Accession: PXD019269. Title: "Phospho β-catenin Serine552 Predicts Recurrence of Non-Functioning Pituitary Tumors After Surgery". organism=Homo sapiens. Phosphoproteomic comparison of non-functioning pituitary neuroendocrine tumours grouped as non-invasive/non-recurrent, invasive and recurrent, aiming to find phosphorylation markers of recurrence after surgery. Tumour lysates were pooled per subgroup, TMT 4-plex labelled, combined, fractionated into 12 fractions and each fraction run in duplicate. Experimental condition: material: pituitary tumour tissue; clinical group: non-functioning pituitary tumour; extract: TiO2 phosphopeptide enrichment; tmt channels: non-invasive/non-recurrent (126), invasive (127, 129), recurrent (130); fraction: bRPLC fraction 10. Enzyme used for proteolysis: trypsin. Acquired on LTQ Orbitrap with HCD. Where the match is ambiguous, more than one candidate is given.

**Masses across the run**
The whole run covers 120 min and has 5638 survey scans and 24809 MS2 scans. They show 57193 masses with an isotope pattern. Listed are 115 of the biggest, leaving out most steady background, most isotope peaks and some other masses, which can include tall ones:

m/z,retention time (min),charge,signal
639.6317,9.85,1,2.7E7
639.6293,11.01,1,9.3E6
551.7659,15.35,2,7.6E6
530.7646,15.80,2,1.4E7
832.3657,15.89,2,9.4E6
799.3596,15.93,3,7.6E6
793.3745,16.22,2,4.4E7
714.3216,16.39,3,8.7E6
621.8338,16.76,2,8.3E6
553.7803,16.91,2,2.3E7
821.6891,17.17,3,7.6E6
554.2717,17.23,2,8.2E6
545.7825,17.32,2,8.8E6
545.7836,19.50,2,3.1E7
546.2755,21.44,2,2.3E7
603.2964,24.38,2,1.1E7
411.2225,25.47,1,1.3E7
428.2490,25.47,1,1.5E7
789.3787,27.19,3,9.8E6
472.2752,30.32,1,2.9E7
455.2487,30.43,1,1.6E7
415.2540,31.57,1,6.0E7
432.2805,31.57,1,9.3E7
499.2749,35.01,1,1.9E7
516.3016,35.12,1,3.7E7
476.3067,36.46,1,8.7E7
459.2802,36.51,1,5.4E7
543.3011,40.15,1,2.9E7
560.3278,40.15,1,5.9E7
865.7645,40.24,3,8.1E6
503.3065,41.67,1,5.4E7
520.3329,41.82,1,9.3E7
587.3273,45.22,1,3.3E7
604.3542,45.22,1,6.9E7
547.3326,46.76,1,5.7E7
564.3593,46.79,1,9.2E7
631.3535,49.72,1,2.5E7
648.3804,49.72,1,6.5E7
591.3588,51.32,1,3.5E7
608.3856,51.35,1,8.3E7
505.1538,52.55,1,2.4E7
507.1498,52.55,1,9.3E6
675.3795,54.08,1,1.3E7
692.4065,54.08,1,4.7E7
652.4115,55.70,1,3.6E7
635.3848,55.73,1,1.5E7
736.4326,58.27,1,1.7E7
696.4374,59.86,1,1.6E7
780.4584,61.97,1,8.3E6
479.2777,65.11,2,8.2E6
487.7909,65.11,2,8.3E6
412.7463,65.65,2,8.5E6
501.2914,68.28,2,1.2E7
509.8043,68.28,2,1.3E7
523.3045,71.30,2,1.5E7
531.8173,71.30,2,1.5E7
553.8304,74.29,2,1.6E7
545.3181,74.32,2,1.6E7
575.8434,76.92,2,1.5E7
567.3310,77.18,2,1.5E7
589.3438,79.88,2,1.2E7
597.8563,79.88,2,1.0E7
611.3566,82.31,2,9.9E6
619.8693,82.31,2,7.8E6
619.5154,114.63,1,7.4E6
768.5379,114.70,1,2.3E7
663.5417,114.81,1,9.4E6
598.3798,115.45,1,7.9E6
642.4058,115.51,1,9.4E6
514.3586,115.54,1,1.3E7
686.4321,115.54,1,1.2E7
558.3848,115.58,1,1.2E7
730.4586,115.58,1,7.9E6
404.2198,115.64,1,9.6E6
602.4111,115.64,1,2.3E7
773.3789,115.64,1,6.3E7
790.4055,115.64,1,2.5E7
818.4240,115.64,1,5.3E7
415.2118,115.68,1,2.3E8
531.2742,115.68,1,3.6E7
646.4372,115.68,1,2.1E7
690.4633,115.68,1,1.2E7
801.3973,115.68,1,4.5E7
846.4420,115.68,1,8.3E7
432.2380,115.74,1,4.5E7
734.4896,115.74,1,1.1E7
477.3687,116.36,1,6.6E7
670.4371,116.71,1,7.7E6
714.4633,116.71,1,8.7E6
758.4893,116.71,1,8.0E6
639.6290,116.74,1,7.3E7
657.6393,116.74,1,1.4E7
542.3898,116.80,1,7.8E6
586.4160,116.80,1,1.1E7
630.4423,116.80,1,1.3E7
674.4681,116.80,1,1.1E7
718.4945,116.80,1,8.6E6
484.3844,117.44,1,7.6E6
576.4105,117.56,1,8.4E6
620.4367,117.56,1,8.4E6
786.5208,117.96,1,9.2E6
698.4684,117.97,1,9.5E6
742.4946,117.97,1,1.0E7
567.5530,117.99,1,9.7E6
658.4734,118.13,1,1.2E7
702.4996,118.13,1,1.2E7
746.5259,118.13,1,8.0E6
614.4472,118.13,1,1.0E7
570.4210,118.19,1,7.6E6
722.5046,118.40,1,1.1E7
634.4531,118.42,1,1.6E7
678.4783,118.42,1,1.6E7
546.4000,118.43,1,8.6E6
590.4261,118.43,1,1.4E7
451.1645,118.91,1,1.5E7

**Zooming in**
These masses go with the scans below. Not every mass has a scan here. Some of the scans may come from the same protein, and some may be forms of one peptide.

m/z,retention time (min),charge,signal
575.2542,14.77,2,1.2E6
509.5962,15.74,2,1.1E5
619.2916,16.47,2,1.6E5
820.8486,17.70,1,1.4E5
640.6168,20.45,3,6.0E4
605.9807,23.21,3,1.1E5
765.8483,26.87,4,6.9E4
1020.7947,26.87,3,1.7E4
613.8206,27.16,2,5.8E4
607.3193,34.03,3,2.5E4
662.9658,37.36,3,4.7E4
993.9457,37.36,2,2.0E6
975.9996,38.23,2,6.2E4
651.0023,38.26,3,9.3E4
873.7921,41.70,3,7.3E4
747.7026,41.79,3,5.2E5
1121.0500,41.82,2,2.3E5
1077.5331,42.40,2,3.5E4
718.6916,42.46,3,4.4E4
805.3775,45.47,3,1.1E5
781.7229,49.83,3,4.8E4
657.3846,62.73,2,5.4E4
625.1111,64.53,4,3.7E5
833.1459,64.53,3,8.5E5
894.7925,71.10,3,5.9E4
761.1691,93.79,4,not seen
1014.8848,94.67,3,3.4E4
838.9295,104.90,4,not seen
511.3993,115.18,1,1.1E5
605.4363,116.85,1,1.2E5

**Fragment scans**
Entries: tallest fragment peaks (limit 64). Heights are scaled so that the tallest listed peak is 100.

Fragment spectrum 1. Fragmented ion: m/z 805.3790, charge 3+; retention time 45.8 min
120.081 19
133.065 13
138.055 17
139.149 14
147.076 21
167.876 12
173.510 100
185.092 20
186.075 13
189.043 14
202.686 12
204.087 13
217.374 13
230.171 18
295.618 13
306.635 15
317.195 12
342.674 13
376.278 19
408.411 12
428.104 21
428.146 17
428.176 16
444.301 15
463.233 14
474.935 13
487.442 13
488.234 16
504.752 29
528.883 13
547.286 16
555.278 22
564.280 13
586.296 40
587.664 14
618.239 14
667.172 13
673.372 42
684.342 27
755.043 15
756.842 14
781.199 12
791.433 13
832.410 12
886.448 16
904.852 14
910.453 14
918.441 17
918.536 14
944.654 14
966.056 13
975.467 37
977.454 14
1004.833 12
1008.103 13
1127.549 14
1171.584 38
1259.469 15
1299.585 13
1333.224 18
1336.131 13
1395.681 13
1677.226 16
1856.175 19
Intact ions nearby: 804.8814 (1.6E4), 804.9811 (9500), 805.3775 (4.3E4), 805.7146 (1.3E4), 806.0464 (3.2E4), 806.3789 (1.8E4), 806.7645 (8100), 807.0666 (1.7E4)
Best hit: (+229.16)-SLGGESS(+79.97)GGTTPVGSFHTEAAR (prob. 0.45); (+229.16)-SLGGES(+79.97)SGGTTPVGSFHTEAAR (prob. 0.25); (+229.16)-SLGGESSGGTT(+79.97)PVGSFHTEAAR (prob. 0.20)
The fragments leave the site open.
Protein: Rho guanine nucleotide exchange factor 11 (ARHGEF11, O15085)
Assignments (first sequence):
120.081 imm(F)
230.171 intact tag
317.195 y3
342.674 y6(2+)
488.234 y9(2+)
547.286 y5
586.296 y11(2+)
673.372 b5
684.342 y6
886.448 b8-H3PO4
918.441 y8
975.467 y9
1171.584 y11

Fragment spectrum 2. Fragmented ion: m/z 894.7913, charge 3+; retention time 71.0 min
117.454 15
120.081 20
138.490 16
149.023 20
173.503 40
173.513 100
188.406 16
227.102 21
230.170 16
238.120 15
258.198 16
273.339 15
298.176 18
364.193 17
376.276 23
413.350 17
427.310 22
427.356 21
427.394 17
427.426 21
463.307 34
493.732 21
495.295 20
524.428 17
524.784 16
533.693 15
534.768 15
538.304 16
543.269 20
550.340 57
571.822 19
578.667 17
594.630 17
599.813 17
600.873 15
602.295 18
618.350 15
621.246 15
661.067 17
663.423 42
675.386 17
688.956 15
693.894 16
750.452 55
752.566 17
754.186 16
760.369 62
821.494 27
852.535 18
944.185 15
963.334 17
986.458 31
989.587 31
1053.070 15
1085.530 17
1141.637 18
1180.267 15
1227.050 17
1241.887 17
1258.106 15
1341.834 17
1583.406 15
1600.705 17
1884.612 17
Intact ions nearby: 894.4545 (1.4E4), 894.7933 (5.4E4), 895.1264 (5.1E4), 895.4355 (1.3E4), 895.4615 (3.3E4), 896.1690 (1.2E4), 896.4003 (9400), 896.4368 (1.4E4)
Best hit: (+229.16)-AEGDGTPEVLGVATS(+79.97)PAASLSSK(+229.16) (prob. 0.80); (+229.16)-AEGDGTPEVLGVAT(+79.97)SPAASLSSK(+229.16) (prob. 0.15)
The fragments leave the site open.
Protein: Homeobox protein SIX6 (SIX6, O95475)
Assignments (first sequence):
230.170 intact tag
376.276 y1
463.307 y2
495.295 y8(2+)
550.340 y3
602.295 b4
663.423 y4
693.894 y13-H3PO4(2+)
750.452 y5
760.369 b6
821.494 y6
986.458 b8
989.587 y8
1085.530 b9

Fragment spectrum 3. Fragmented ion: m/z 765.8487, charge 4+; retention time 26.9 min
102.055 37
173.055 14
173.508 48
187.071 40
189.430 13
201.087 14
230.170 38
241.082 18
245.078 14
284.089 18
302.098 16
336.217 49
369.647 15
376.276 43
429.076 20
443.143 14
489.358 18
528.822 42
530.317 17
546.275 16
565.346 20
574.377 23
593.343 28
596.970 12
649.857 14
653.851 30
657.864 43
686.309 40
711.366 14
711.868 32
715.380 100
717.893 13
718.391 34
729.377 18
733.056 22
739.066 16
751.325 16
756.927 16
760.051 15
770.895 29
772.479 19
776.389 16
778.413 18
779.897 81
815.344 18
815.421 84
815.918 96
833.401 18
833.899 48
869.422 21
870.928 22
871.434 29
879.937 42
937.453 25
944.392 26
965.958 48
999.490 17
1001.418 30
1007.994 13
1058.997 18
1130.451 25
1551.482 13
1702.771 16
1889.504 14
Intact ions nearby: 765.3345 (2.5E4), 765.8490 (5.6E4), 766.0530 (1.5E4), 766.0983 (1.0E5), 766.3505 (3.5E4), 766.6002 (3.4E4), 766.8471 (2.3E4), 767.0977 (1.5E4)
Best hit: VREEGDEEGEGDEAEDEEQRGPELK(+229.16) (prob. 0.99)
Protein: Transcription elongation factor SPT6 (SUPT6H, Q7KZ85)
Assignments:
102.055 imm(E)
173.055 internal-GD
187.071 internal-EG
201.087 internal-EA
230.170 intact tag
245.078 internal-DE
284.089 internal-EGD-H2O
302.098 internal-EGD
376.276 y1
489.358 y2
528.822 y7(2+)
593.343 y8(2+)
657.864 y9(2+)
686.309 b6
715.380 y10(2+)
770.895 y11-H2O(2+)
772.479 y5
779.897 y11(2+)
815.344 b7
815.421 y12(2+)
815.918 y12(2+) isotope
870.928 y13-H2O(2+)
871.434 y13-NH3(2+)
879.937 y13(2+)
937.453 y14(2+)
944.392 b8
965.958 y15(2+)
1001.418 b9
1058.997 y17(2+)
1130.451 b10

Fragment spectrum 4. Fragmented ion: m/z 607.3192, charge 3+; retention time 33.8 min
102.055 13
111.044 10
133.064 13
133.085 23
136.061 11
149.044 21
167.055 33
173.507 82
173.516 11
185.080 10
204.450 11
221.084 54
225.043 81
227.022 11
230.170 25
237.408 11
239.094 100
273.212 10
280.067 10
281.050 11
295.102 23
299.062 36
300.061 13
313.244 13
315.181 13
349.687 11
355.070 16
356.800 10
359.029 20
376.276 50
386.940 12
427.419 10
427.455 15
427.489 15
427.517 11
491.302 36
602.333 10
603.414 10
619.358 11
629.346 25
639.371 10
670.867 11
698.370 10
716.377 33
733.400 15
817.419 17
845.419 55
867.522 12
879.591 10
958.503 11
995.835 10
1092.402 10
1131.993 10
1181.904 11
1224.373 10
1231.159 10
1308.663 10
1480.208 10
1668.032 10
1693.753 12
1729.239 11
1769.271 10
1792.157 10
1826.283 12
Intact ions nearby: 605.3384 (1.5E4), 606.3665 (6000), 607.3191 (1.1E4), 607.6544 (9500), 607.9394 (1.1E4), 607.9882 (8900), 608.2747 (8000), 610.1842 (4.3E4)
Best hit: (+229.16)-VGQDSELENQDK(+229.16) (prob. 0.99)
Protein: Cytoplasmic dynein 1 intermediate chain 1 (DYNC1I1, O14576)
Assignments:
102.055 imm(E)
230.170 intact tag
376.276 y1
491.302 y2
602.333 y3-NH3
619.358 y3
629.346 b4
698.370 b5-H2O
716.377 b5
733.400 y4
817.419 a6
845.419 b6
958.503 b7

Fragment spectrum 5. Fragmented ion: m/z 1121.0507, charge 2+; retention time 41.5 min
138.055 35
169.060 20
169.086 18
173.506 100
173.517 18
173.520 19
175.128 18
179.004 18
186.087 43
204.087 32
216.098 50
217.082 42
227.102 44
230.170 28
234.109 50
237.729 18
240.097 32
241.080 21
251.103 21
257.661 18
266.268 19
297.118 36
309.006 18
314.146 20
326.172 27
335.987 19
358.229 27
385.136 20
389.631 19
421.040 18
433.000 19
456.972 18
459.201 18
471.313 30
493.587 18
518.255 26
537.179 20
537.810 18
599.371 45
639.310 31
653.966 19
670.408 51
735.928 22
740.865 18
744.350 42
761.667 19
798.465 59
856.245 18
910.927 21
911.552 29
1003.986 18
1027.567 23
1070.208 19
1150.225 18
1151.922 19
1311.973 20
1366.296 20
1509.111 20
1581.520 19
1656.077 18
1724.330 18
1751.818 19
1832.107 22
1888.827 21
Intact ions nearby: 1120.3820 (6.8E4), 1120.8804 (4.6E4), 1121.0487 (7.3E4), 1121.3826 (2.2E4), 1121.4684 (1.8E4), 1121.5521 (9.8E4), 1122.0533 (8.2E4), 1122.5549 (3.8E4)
Best hit: (+229.16)-QLQAQIDNQNDPEVGQQS (prob. 0.99)
Protein: G-protein coupled receptor-associated sorting protein 2 (GPRASP2, Q96D09)
Assignments:
216.098 y2-H2O
217.082 y2-NH3
230.170 intact tag
234.109 y2
314.146 internal-GQQ
326.172 internal-PEV
358.229 b1
471.313 b2
518.255 y5
599.371 b3
639.310 internal-PEVGQQ
670.408 b4
744.350 y7
798.465 b5
911.552 b6

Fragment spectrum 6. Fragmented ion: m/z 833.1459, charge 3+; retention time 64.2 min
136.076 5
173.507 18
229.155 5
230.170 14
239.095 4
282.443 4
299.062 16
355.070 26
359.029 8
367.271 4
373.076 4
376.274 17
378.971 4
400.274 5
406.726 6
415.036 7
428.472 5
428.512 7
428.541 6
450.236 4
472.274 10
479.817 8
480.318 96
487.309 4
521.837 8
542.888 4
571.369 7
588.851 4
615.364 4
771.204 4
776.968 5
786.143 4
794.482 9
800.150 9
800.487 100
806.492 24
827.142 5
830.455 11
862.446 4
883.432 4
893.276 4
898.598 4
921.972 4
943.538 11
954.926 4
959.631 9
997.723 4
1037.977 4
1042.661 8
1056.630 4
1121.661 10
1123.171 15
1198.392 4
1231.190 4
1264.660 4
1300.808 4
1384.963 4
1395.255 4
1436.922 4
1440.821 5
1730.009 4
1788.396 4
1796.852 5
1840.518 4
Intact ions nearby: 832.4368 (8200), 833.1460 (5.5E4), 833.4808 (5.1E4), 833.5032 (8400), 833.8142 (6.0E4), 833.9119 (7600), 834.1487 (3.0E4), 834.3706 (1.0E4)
Best hit: (+229.16)-GISQTNLITTVT(+79.97)PEK(+229.16)K(+229.16) (prob. 0.99)
Protein: Band 4.1-like protein 3 (EPB41L3, Q9Y2J2)
Assignments:
230.170 intact tag
367.271 y2(2+)
376.274 y1
400.274 b2
480.318 y4(2+)
487.309 b3
521.837 y5-H3PO4(2+)
571.369 y6-H3PO4(2+)
615.364 b4
800.487 precursor-H3PO4(3+)
827.142 precursor-H2O(3+)
830.455 b6
943.538 b7
959.631 y4
1042.661 y5-H3PO4
1056.630 b8
1440.821 b12-H3PO4

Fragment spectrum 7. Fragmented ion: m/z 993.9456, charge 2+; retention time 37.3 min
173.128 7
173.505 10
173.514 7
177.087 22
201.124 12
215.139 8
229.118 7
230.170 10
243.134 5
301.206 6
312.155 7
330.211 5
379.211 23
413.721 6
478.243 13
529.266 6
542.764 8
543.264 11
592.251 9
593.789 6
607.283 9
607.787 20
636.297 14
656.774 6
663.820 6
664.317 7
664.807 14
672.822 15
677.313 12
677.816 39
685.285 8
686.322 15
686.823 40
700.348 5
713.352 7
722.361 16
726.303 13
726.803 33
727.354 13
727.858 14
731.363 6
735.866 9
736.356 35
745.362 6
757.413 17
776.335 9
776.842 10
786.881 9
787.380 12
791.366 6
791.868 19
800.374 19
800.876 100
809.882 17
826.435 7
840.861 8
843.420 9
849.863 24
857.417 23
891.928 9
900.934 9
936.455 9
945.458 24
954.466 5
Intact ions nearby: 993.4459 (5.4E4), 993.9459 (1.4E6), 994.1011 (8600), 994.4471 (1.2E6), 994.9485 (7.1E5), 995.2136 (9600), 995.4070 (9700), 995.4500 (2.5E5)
Best hit: (+229.16)-ANRADS(+79.97)EEEGTVELSA (prob. 0.99)
Protein: Cytoplasmic dynein 1 intermediate chain 1 (DYNC1I1, O14576)
Assignments:
177.087 y2
230.170 intact tag
301.206 b1
542.764 b8-H3PO4(2+)
607.283 b9-H3PO4(2+)
686.322 b11-H3PO4(2+)
726.303 b11-H2O(2+)
726.803 b11-NH3(2+)
735.866 b12-H3PO4(2+)
757.413 b5
776.335 b12-NH3(2+)
776.842 b12-NH3(2+) isotope
787.380 y8-H2O
800.374 b13-H3PO4(2+)
826.435 b6-H3PO4
840.861 b13-NH3(2+)

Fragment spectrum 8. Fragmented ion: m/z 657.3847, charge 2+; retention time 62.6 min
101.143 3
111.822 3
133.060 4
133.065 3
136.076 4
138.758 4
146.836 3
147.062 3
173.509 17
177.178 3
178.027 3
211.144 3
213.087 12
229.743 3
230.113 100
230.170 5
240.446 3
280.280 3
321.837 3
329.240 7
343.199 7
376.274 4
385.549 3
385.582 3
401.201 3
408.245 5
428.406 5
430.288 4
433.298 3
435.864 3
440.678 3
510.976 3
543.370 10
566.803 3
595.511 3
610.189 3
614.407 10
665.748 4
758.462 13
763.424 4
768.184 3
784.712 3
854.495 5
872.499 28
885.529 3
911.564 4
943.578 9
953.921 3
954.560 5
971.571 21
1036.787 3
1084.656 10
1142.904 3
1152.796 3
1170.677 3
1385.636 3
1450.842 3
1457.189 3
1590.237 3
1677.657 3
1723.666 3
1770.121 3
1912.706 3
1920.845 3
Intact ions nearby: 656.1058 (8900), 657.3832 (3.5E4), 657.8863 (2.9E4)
Best hit: (+229.16)-GVTIASGGVLPN (prob. 0.75)
Protein: Core histone macro-H2A.1 (MACROH2A1, O75367), if the peptide is right
Assignments:
133.060 y1
211.144 internal-LP
213.087 y2-NH3
230.113 y2
230.170 intact tag
343.199 y3
758.462 b6
854.495 b8-H2O
872.499 b8
943.578 a9
971.571 b9
1084.656 b10

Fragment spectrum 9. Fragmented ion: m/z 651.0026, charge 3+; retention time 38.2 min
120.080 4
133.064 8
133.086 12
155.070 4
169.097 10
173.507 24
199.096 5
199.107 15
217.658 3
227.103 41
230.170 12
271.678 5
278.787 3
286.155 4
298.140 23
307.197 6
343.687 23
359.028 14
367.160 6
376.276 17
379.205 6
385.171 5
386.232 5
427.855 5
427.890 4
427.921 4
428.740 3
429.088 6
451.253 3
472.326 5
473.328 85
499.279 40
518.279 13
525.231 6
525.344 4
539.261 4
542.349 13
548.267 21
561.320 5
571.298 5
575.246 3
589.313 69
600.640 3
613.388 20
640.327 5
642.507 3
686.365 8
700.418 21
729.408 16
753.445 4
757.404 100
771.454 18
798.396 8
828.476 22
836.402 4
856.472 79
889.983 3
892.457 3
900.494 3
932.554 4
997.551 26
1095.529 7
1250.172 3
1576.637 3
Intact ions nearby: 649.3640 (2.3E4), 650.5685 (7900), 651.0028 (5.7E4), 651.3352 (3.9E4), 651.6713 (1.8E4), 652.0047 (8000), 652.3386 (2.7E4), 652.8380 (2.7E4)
Best hit: (+229.16)-GSGSAPAVPEASAS(+79.97)PK(+229.16) (prob. 0.99)
Protein: Methyl-CpG-binding protein 2 (MECP2, P51608)
Assignments:
169.097 internal-AP
199.107 internal-PE-CO
227.103 internal-PE
230.170 intact tag
271.678 y3-H3PO4(2+)
298.140 internal-PEA
307.197 y4-H3PO4(2+)
376.276 y1
385.171 internal-PEAS
386.232 y6-H3PO4(2+)
473.328 y2
499.279 y8-H3PO4(2+)
518.279 b4
539.261 y8-H2O(2+)
542.349 y3-H3PO4
548.267 y8(2+)
561.320 a5
571.298 b5-H2O
589.313 b5
613.388 y4-H3PO4
640.327 y3
686.365 b6
700.418 y5-H3PO4
729.408 a7
757.404 b7
771.454 y6-H3PO4
798.396 y5
828.476 a8
856.472 b8
900.494 y7-H3PO4
997.551 y8-H3PO4
1095.529 y8

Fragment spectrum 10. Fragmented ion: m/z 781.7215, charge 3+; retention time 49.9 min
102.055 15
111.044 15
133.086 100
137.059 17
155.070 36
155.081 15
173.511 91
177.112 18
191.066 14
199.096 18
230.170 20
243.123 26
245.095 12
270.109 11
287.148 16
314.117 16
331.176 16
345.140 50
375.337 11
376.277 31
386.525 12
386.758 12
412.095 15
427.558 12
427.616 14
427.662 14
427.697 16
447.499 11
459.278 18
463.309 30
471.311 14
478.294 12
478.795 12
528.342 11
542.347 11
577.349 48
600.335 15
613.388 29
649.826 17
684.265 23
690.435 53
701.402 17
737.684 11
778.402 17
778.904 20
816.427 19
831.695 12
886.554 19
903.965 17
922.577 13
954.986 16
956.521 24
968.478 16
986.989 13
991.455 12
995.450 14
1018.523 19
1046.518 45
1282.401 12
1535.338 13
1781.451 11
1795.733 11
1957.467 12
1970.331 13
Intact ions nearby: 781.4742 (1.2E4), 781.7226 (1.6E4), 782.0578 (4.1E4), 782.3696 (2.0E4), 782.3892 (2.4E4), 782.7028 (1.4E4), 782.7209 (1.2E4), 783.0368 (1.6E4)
Best hit: (+229.16)-TQIEDTEPM(+15.99)S(+79.97)PVLNSK(+229.16) (prob. 0.80); (+229.16)-TQIEDTEP(+15.99)MS(+79.97)PVLNSK(+229.16) (prob. 0.20)
The fragments leave the site open.
Protein: TP53-binding protein 1 (TP53BP1, Q12888)
Assignments (first sequence):
102.055 imm(E)
230.170 intact tag
376.277 y1
412.095 internal-PM(+15.99)S(+79.97)
459.278 b2
463.309 y2
478.294 y7-H3PO4(2+)
478.795 y7-H3PO4(2+) isotope
577.349 y3
600.335 y9-H3PO4(2+)
690.435 y4
701.402 b4
816.427 b5
886.554 y6
1018.523 a7
1046.518 b7

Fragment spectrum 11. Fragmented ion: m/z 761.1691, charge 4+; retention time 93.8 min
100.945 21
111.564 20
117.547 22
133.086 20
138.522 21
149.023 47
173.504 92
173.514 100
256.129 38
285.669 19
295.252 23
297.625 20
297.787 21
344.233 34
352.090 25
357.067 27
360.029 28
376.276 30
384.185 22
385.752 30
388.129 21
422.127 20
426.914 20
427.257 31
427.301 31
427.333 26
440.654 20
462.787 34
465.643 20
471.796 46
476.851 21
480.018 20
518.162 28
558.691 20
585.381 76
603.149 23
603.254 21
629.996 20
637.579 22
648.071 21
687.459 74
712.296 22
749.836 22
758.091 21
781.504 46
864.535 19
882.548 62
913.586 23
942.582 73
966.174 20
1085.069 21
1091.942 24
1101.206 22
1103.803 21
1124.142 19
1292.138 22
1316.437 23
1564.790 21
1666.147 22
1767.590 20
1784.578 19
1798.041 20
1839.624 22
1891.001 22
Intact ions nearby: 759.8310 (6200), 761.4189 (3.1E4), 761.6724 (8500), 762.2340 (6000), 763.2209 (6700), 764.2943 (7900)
Best hit: (+229.16)-IEIPVTPTGQSVPSS(+79.97)PSIPGTPTLK(+229.16) (prob. 0.40); (+229.16)-IEIPVTPTGQS(+79.97)VPSSPSIPGTPTLK(+229.16) (prob. 0.15); (+229.16)-IEIPVTPT(+79.97)GQSVPSSPSIPGTPTLK(+229.16) (prob. 0.10); (+229.16)-IEIPVTPTGQSVPS(+79.97)SPSIPGTPTLK(+229.16) (prob. 0.10)
The fragments leave the site open.
Protein: mRNA (2'-O-methyladenosine-N(6)-)-methyltransferase (PCIF1, Q9H4Z3), if the peptide is right
Assignments (first sequence):
256.129 internal-PTG
344.233 y4(2+)
352.090 internal-PSS(+79.97)
376.276 y1
384.185 internal-PTGQ
385.752 y5-H2O(2+)
462.787 y7-H2O(2+)
471.796 y7(2+)
585.381 b3
687.459 y4
781.504 b5
864.535 b6-H2O
882.548 b6
942.582 y7

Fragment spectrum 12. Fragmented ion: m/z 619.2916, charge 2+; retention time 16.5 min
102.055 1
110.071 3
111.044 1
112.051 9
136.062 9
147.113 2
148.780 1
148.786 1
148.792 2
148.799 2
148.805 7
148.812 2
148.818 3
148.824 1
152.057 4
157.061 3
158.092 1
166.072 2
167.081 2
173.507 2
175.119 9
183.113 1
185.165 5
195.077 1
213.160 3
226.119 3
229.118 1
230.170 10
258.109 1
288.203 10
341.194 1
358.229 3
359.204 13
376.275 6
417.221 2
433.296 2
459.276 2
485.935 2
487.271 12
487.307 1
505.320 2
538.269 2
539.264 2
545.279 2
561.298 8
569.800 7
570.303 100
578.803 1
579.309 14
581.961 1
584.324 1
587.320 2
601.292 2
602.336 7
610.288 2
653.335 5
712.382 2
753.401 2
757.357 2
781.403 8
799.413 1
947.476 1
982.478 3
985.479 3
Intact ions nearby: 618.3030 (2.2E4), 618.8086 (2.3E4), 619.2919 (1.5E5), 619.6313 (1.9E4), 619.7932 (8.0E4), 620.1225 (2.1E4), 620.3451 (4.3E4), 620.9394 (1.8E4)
Best hit: (+229.16)-QEPQS(+79.97)PSR (prob. 0.98)
Protein: Splicing factor Cactin (CACTIN, Q8WUQ7)
Assignments:
102.055 imm(E)
158.092 y1-NH3
175.119 y1
226.119 internal-PQ
230.170 intact tag
341.194 y3-H2O
358.229 b1
359.204 y3
459.276 a2
487.271 b2
570.303 precursor-H3PO4(2+)
584.324 b3
610.288 precursor-H2O(2+)
653.335 y6-H3PO4
712.382 b4
781.403 b5-H3PO4

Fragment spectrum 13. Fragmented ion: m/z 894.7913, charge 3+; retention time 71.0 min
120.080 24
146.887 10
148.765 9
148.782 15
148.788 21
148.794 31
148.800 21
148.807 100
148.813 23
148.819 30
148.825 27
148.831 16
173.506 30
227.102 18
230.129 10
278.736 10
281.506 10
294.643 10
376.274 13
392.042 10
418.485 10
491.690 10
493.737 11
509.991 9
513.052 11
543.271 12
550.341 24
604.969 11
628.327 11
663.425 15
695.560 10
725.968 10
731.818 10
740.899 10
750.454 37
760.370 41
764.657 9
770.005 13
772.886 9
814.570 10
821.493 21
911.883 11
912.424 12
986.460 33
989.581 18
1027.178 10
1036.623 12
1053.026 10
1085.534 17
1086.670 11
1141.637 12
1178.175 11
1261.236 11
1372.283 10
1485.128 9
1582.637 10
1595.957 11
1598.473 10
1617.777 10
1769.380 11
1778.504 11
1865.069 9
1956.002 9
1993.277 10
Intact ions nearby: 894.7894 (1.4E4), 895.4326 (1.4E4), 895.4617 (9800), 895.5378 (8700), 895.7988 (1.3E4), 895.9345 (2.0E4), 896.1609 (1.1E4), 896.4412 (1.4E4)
Best hit: (+229.16)-AEGDGTPEVLGVATS(+79.97)PAASLSSK(+229.16) (prob. 0.80); (+229.16)-AEGDGTPEVLGVAT(+79.97)SPAASLSSK(+229.16) (prob. 0.10)
The fragments leave the site open.
Protein: Homeobox protein SIX6 (SIX6, O95475)
Assignments (first sequence):
376.274 y1
550.341 y3
663.425 y4
750.454 y5
760.370 b6
821.493 y6
986.460 b8
989.581 y8
1085.534 b9

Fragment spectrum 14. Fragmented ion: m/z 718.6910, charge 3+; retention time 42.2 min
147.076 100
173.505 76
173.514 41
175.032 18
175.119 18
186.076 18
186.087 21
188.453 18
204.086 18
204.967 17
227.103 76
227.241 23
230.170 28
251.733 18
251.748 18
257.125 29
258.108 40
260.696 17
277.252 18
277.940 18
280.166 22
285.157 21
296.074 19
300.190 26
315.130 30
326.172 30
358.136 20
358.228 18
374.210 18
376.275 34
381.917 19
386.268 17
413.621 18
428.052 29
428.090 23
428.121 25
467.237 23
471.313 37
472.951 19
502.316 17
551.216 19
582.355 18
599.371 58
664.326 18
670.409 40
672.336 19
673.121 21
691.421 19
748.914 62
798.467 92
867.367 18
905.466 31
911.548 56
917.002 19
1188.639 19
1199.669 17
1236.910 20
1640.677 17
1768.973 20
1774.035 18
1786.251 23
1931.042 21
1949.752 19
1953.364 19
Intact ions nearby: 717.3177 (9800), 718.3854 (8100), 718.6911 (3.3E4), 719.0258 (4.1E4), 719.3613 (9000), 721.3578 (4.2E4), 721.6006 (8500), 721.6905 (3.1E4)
Relative to scan 5, this peptide measures about 87.04 Da lighter. Recurring here: that scan's b1, b2, b3, b4, b5 and b6. Shifted by that mass: that scan's y2 to 147.076 (y1 here).
Best hit: (+229.16)-QLQAQIDNQNDPEVGQQ (prob. 0.90)
Protein: G-protein coupled receptor-associated sorting protein 2 (GPRASP2, Q96D09)
Assignments:
147.076 y1
230.170 intact tag
257.125 y2-H2O
258.108 y2-NH3
285.157 internal-VGQ
315.130 y3-NH3
326.172 internal-PEV
358.136 internal-DNQ
358.228 b1
471.313 b2
599.371 b3
670.409 b4
798.467 b5
911.548 b6

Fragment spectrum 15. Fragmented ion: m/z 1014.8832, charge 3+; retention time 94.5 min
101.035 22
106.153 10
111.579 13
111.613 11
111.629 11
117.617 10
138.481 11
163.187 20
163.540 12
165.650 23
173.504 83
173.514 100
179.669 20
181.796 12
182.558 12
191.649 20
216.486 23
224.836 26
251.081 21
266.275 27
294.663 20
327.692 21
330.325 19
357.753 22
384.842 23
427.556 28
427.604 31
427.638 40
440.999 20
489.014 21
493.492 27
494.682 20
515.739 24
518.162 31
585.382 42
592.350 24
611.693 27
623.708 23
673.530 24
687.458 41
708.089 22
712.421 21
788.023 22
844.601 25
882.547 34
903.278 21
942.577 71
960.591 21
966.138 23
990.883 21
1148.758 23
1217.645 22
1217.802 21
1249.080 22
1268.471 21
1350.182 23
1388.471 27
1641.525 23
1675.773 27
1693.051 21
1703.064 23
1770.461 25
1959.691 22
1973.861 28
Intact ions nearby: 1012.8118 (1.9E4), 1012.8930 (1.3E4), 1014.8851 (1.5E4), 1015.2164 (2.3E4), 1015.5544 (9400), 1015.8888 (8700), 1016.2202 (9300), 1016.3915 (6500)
Best hit: unknown

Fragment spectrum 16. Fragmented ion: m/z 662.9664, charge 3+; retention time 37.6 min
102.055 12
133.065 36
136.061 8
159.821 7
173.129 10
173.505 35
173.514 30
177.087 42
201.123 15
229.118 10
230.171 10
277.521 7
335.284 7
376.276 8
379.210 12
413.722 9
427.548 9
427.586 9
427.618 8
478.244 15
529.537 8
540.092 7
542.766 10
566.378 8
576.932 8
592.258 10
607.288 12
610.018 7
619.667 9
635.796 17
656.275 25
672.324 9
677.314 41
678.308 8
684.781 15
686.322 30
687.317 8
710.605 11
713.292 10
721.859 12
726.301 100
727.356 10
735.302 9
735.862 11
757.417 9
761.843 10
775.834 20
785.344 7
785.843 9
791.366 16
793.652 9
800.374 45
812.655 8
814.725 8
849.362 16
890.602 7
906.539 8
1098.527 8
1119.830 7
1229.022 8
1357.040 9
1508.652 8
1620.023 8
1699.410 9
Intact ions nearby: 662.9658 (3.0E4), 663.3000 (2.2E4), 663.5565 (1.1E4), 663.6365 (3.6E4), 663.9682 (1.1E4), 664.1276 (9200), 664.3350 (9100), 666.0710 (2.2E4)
Best hit: (+229.16)-ANRADS(+79.97)EEEGTVELSA (prob. 0.99)
Protein: Cytoplasmic dynein 1 intermediate chain 1 (DYNC1I1, O14576)
Assignments:
102.055 imm(E)
173.129 internal-TV-CO
177.087 y2
201.123 internal-TV
229.118 internal-VE
230.171 intact tag
379.210 b5(2+)
413.722 b6-H3PO4(2+)
478.244 b7-H3PO4(2+)
542.766 b8-H3PO4(2+)
607.288 b9-H3PO4(2+)
635.796 b10-H3PO4(2+)
656.275 b9(2+)
684.781 b10(2+)
686.322 b11-H3PO4(2+)
726.301 b11-H2O(2+)
735.302 b11(2+)
735.862 b12-H3PO4(2+)
757.417 b5
775.834 b12-H2O(2+)
800.374 b13-H3PO4(2+)
849.362 b13(2+)

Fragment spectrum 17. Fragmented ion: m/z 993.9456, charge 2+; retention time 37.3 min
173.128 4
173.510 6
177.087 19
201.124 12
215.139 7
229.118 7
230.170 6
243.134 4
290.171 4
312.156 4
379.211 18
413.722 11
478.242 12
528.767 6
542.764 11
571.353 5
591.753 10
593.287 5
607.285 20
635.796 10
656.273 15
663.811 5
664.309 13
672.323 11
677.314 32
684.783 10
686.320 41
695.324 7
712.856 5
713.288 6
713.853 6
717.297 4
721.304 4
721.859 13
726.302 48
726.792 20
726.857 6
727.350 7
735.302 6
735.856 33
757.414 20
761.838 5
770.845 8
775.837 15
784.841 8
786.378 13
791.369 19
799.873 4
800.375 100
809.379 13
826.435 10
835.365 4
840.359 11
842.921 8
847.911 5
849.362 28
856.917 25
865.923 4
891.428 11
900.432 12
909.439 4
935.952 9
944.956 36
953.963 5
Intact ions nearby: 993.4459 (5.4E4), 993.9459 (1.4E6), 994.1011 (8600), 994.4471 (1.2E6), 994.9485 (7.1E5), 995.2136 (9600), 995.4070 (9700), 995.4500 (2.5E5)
The same neutral mass as scan 16, in a different charge state and at about the same time. The peaks in common include scan 16's b5, b9(2+), b10(2+), b11(2+), b13(2+) and y2.
Best hit: (+229.16)-ANRADS(+79.97)EEEGTVELSA (prob. 0.99)
Protein: Cytoplasmic dynein 1 intermediate chain 1 (DYNC1I1, O14576)
Assignments:
173.128 internal-TV-CO
177.087 y2
201.124 internal-TV
215.139 internal-EL-CO
229.118 internal-VE
230.170 intact tag
243.134 internal-EL
290.171 y3
542.764 b8-H3PO4(2+)
571.353 b3
591.753 b8(2+)
607.285 b9-H3PO4(2+)
635.796 b10-H3PO4(2+)
656.273 b9(2+)
684.783 b10(2+)
686.320 b11-H3PO4(2+)
726.302 b11-H2O(2+)
726.792 b11-NH3(2+)
735.302 b11(2+)
735.856 b12-H3PO4(2+)
757.414 b5
775.837 b12-H2O(2+)
784.841 b12(2+)
800.375 b13-H3PO4(2+)
826.435 b6-H3PO4
840.359 b13-H2O(2+)
849.362 b13(2+)
856.917 b14-H3PO4(2+)
900.432 b15-H3PO4(2+)
944.956 precursor-H3PO4(2+)

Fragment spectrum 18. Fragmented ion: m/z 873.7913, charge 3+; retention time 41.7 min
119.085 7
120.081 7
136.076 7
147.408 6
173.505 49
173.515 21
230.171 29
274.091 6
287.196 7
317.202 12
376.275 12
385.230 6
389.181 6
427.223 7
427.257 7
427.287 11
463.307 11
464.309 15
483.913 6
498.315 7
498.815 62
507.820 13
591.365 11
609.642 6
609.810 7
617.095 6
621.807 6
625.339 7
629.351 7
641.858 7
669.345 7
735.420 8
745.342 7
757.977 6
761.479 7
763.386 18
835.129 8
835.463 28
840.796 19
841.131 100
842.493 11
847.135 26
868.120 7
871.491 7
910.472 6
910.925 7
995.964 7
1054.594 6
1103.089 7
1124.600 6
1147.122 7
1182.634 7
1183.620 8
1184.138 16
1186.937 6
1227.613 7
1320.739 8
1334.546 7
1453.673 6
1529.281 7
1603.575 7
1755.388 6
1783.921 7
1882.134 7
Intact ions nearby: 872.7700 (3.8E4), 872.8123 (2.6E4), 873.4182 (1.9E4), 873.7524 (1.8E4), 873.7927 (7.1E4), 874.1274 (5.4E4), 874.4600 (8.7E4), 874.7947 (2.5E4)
Best hit: (+229.16)-SPVGK(+229.16)S(+79.97)PPSTGSTYGSSQK(+229.16) (prob. 0.85)
Protein: Thyroid hormone receptor-associated protein 3 (THRAP3, Q9Y2W1)
Assignments:
136.076 imm(Y)
230.171 intact tag
317.202 b1
376.275 y1
464.309 b5(2+)
498.815 b6-H3PO4(2+)
591.365 y3
735.420 y5
763.386 y13(2+)
841.131 precursor-H3PO4(3+)
868.120 precursor-NH3(3+)
1103.089 y18-H3PO4(2+)
1227.613 y10-NH3

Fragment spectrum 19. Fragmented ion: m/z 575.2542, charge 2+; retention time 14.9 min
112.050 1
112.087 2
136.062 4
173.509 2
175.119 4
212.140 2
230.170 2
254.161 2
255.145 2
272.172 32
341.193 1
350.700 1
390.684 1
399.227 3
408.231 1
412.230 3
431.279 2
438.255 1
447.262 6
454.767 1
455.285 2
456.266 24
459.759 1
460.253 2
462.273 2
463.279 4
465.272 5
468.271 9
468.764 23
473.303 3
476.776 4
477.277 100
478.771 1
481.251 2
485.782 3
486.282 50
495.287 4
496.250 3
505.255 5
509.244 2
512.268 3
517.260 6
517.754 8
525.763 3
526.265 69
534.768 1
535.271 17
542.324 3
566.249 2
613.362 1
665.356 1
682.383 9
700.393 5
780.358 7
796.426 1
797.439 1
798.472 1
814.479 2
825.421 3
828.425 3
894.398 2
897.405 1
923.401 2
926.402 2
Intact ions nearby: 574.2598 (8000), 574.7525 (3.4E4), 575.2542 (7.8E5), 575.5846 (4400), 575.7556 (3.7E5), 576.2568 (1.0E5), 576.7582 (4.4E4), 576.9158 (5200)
Best hit: (+229.16)-SRS(+79.97)AS(+79.97)PR (prob. 0.80); (+229.16)-S(+79.97)RSAS(+79.97)PR (prob. 0.20)
The fragments leave the site open.
Protein: Serine/arginine-rich splicing factor 7 (SRSF7, Q16629)
Assignments (first sequence):
112.087 imm(R-NH3)
175.119 y1
230.170 intact tag
254.161 y2-H2O
255.145 y2-NH3
272.172 y2
341.193 y3-H3PO4
390.684 b5-H3PO4(2+)
412.230 y4-H3PO4
455.285 b2-H2O
473.303 b2
526.265 precursor-H3PO4(2+)
542.324 b3-H3PO4
566.249 precursor-H2O(2+)
613.362 b4-H3PO4
780.358 b5-H3PO4

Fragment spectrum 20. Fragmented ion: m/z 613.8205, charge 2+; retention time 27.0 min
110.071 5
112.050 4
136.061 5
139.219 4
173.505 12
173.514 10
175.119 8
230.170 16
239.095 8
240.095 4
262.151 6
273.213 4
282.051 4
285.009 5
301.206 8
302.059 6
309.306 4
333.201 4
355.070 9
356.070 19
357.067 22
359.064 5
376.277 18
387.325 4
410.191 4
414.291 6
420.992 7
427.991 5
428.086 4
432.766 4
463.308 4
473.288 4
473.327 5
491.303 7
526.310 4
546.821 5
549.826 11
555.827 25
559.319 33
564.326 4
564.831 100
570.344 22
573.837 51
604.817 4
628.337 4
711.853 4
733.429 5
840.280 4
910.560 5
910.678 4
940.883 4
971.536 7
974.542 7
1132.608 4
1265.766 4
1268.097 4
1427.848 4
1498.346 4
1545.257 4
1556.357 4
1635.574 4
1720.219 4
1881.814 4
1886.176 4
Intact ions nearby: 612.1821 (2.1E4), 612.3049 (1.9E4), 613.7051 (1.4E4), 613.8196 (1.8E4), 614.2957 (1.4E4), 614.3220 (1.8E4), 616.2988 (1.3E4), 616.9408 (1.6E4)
Best hit: (+229.16)-AISS(+79.97)PTVSR (prob. 0.95)
Protein: Tubulin polymerization-promoting protein (TPPP, O94811)
Assignments:
175.119 y1
230.170 intact tag
262.151 y2
273.213 a1
301.206 b1
414.291 b2
473.327 a3
559.319 y5
564.831 precursor-H3PO4(2+)
570.344 b4-H3PO4
604.817 precursor-H2O(2+)
628.337 y6-H3PO4

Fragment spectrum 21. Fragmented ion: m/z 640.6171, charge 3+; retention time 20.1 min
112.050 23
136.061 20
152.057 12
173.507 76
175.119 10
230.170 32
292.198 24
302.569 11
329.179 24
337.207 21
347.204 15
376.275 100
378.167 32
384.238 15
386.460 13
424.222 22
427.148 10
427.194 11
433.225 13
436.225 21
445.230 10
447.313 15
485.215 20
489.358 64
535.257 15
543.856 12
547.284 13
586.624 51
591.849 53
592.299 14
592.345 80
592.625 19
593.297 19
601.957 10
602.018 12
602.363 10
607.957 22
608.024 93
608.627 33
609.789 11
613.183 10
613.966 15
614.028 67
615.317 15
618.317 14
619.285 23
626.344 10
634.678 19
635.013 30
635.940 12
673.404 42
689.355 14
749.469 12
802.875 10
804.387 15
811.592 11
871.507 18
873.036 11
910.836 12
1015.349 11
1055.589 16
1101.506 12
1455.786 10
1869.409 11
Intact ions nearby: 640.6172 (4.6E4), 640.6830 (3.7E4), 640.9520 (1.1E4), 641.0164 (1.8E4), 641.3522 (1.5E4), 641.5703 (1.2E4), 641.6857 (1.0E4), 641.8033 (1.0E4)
Best hit: (+229.16)-S(+79.97)RSDVDM(+15.99)DAAAEATR (prob. 0.50); (+229.16)-SRS(+79.97)DVDM(+15.99)DAAAEATR (prob. 0.40)
The fragments leave the site open.
Protein: Rho guanine nucleotide exchange factor 11 (ARHGEF11, O15085)
Assignments (first sequence):
175.119 y1
230.170 intact tag
329.179 b4-H3PO4(2+)
347.204 y3
378.167 b4(2+)
436.225 b6-H3PO4(2+)
485.215 b6(2+)
535.257 b2-H2O
547.284 y5
607.957 precursor-H3PO4(3+)
618.317 y6
619.285 precursor-CH4SO(3+)
689.355 y7
804.387 y8

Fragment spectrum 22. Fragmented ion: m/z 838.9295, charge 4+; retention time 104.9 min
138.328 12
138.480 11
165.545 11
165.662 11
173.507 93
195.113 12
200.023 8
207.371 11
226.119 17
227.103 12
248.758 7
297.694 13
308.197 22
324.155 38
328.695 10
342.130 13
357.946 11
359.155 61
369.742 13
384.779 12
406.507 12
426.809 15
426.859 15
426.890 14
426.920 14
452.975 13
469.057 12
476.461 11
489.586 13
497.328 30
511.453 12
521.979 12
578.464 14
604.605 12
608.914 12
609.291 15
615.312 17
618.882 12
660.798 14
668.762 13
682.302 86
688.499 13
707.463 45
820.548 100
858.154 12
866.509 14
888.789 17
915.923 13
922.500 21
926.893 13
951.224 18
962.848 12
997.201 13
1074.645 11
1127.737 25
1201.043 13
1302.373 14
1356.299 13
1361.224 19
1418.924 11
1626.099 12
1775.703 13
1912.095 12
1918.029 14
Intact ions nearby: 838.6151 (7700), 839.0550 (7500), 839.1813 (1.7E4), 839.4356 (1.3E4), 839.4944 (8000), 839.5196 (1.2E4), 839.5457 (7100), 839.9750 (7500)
Best hit: (+229.16)-APVPLLPPLPPPPPEPESSEDPTSPPEPQD (prob. 0.60)
Protein: Methyl-CpG-binding protein 2 (MECP2, P51608), if the peptide is right
Assignments:
308.197 internal-LPP
324.155 internal-PPE
342.130 y3-NH3
359.155 y3
497.328 b3
609.291 internal-PTSPPE
615.312 internal-PPPPPE
682.302 y6
707.463 b5
820.548 b6
1127.737 b9

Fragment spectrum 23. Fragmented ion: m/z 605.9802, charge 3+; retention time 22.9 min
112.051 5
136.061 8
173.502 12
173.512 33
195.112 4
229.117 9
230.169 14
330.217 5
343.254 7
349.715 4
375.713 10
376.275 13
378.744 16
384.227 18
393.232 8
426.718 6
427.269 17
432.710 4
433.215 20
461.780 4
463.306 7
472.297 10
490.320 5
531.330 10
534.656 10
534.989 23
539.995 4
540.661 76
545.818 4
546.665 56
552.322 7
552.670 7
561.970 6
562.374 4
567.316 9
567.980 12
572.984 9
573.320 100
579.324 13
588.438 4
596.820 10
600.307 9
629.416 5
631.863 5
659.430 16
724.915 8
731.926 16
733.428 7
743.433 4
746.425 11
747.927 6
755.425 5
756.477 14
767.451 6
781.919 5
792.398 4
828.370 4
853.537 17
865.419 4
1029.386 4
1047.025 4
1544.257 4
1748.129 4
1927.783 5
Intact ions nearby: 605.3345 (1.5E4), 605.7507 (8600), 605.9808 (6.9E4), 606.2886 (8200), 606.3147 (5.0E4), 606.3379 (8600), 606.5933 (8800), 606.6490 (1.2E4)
Best hit: (+229.16)-S(+79.97)RSRS(+79.97)PPPVSK(+229.16) (prob. 0.85); (+229.16)-SRS(+79.97)RS(+79.97)PPPVSK(+229.16) (prob. 0.10)
The fragments leave the site open.
Protein: Serine/arginine-rich splicing factor 2 (SRSF2, Q01130)
Assignments (first sequence):
230.169 intact tag
330.217 y4(2+)
349.715 b4-H3PO4(2+)
376.275 y1
378.744 y5(2+)
427.269 y6(2+)
433.215 b5-H3PO4(2+)
461.780 y7-H3PO4(2+)
463.306 y2
562.374 y3
573.320 precursor-H3PO4(3+)
600.307 precursor-NH3(3+)
659.430 y4
756.477 y5
853.537 y6
865.419 b5-H3PO4

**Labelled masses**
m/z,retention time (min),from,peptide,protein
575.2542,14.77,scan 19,(+229.16)-SRS(+79.97)AS(+79.97)PR (site uncertain),SRSF7
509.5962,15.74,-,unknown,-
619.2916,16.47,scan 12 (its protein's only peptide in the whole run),(+229.16)-QEPQS(+79.97)PSR,CACTIN (rests on one peptide)
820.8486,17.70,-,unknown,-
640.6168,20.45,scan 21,(+229.16)-S(+79.97)RSDVDM(+15.99)DAAAEATR (site uncertain),ARHGEF11
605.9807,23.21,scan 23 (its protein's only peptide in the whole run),(+229.16)-S(+79.97)RSRS(+79.97)PPPVSK(+229.16) (site uncertain),SRSF2 (rests on one peptide)
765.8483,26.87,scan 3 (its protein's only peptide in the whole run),VREEGDEEGEGDEAEDEEQRGPELK(+229.16),SUPT6H (rests on one peptide)
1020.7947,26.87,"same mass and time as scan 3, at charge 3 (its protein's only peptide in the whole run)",VREEGDEEGEGDEAEDEEQRGPELK(+229.16),SUPT6H (rests on one peptide)
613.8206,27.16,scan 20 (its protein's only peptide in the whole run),(+229.16)-AISS(+79.97)PTVSR,TPPP (rests on one peptide)
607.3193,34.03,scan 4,(+229.16)-VGQDSELENQDK(+229.16),DYNC1I1
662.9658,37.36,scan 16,(+229.16)-ANRADS(+79.97)EEEGTVELSA,DYNC1I1
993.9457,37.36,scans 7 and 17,(+229.16)-ANRADS(+79.97)EEEGTVELSA,DYNC1I1
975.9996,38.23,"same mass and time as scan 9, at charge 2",(+229.16)-GSGSAPAVPEASAS(+79.97)PK(+229.16),MECP2
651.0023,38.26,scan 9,(+229.16)-GSGSAPAVPEASAS(+79.97)PK(+229.16),MECP2
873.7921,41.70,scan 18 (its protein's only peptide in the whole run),(+229.16)-SPVGK(+229.16)S(+79.97)PPSTGSTYGSSQK(+229.16),THRAP3 (rests on one peptide)
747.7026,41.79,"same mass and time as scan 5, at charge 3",(+229.16)-QLQAQIDNQNDPEVGQQS,GPRASP2
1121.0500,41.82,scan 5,(+229.16)-QLQAQIDNQNDPEVGQQS,GPRASP2
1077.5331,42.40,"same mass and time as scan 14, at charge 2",(+229.16)-QLQAQIDNQNDPEVGQQ,GPRASP2
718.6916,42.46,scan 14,(+229.16)-QLQAQIDNQNDPEVGQQ,GPRASP2
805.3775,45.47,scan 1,(+229.16)-SLGGESS(+79.97)GGTTPVGSFHTEAAR (site uncertain),ARHGEF11
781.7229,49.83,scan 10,(+229.16)-TQIEDTEPM(+15.99)S(+79.97)PVLNSK(+229.16) (site uncertain),TP53BP1
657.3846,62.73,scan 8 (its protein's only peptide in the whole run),(+229.16)-GVTIASGGVLPN (uncertain),"MACROH2A1, if the peptide is right (rests on one peptide)"
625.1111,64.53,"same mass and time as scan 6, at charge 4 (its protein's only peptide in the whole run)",(+229.16)-GISQTNLITTVT(+79.97)PEK(+229.16)K(+229.16),EPB41L3 (rests on one peptide)
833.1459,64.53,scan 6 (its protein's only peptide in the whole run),(+229.16)-GISQTNLITTVT(+79.97)PEK(+229.16)K(+229.16),EPB41L3 (rests on one peptide)
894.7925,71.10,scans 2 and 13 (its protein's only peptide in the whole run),(+229.16)-AEGDGTPEVLGVATS(+79.97)PAASLSSK(+229.16) (site uncertain),SIX6 (rests on one peptide)
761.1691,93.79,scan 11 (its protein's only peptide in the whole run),(+229.16)-IEIPVTPTGQSVPSS(+79.97)PSIPGTPTLK(+229.16) (only a guess),"PCIF1, if the peptide is right (rests on one peptide)"
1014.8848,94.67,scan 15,unknown,-
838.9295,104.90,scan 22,(+229.16)-APVPLLPPLPPPPPEPESSEDPTSPPEPQD (uncertain),"MECP2, if the peptide is right"
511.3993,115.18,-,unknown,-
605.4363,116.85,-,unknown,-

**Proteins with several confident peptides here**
- Scans 1 and 21: 2 peptides of Rho guanine nucleotide exchange factor 11 (ARHGEF11, O15085). These scans cover residues 633-647 and 1452-1473 of its 1522 residues.
- Scans 4, 7, 16 and 17: 2 peptides of Cytoplasmic dynein 1 intermediate chain 1 (DYNC1I1, O14576). These scans cover residues 193-204 and 630-645 of its 645 residues.
- Scans 5 and 14: 2 peptides of G-protein coupled receptor-associated sorting protein 2 (GPRASP2, Q96D09). These scans cover residues 821-838 of its 838 residues.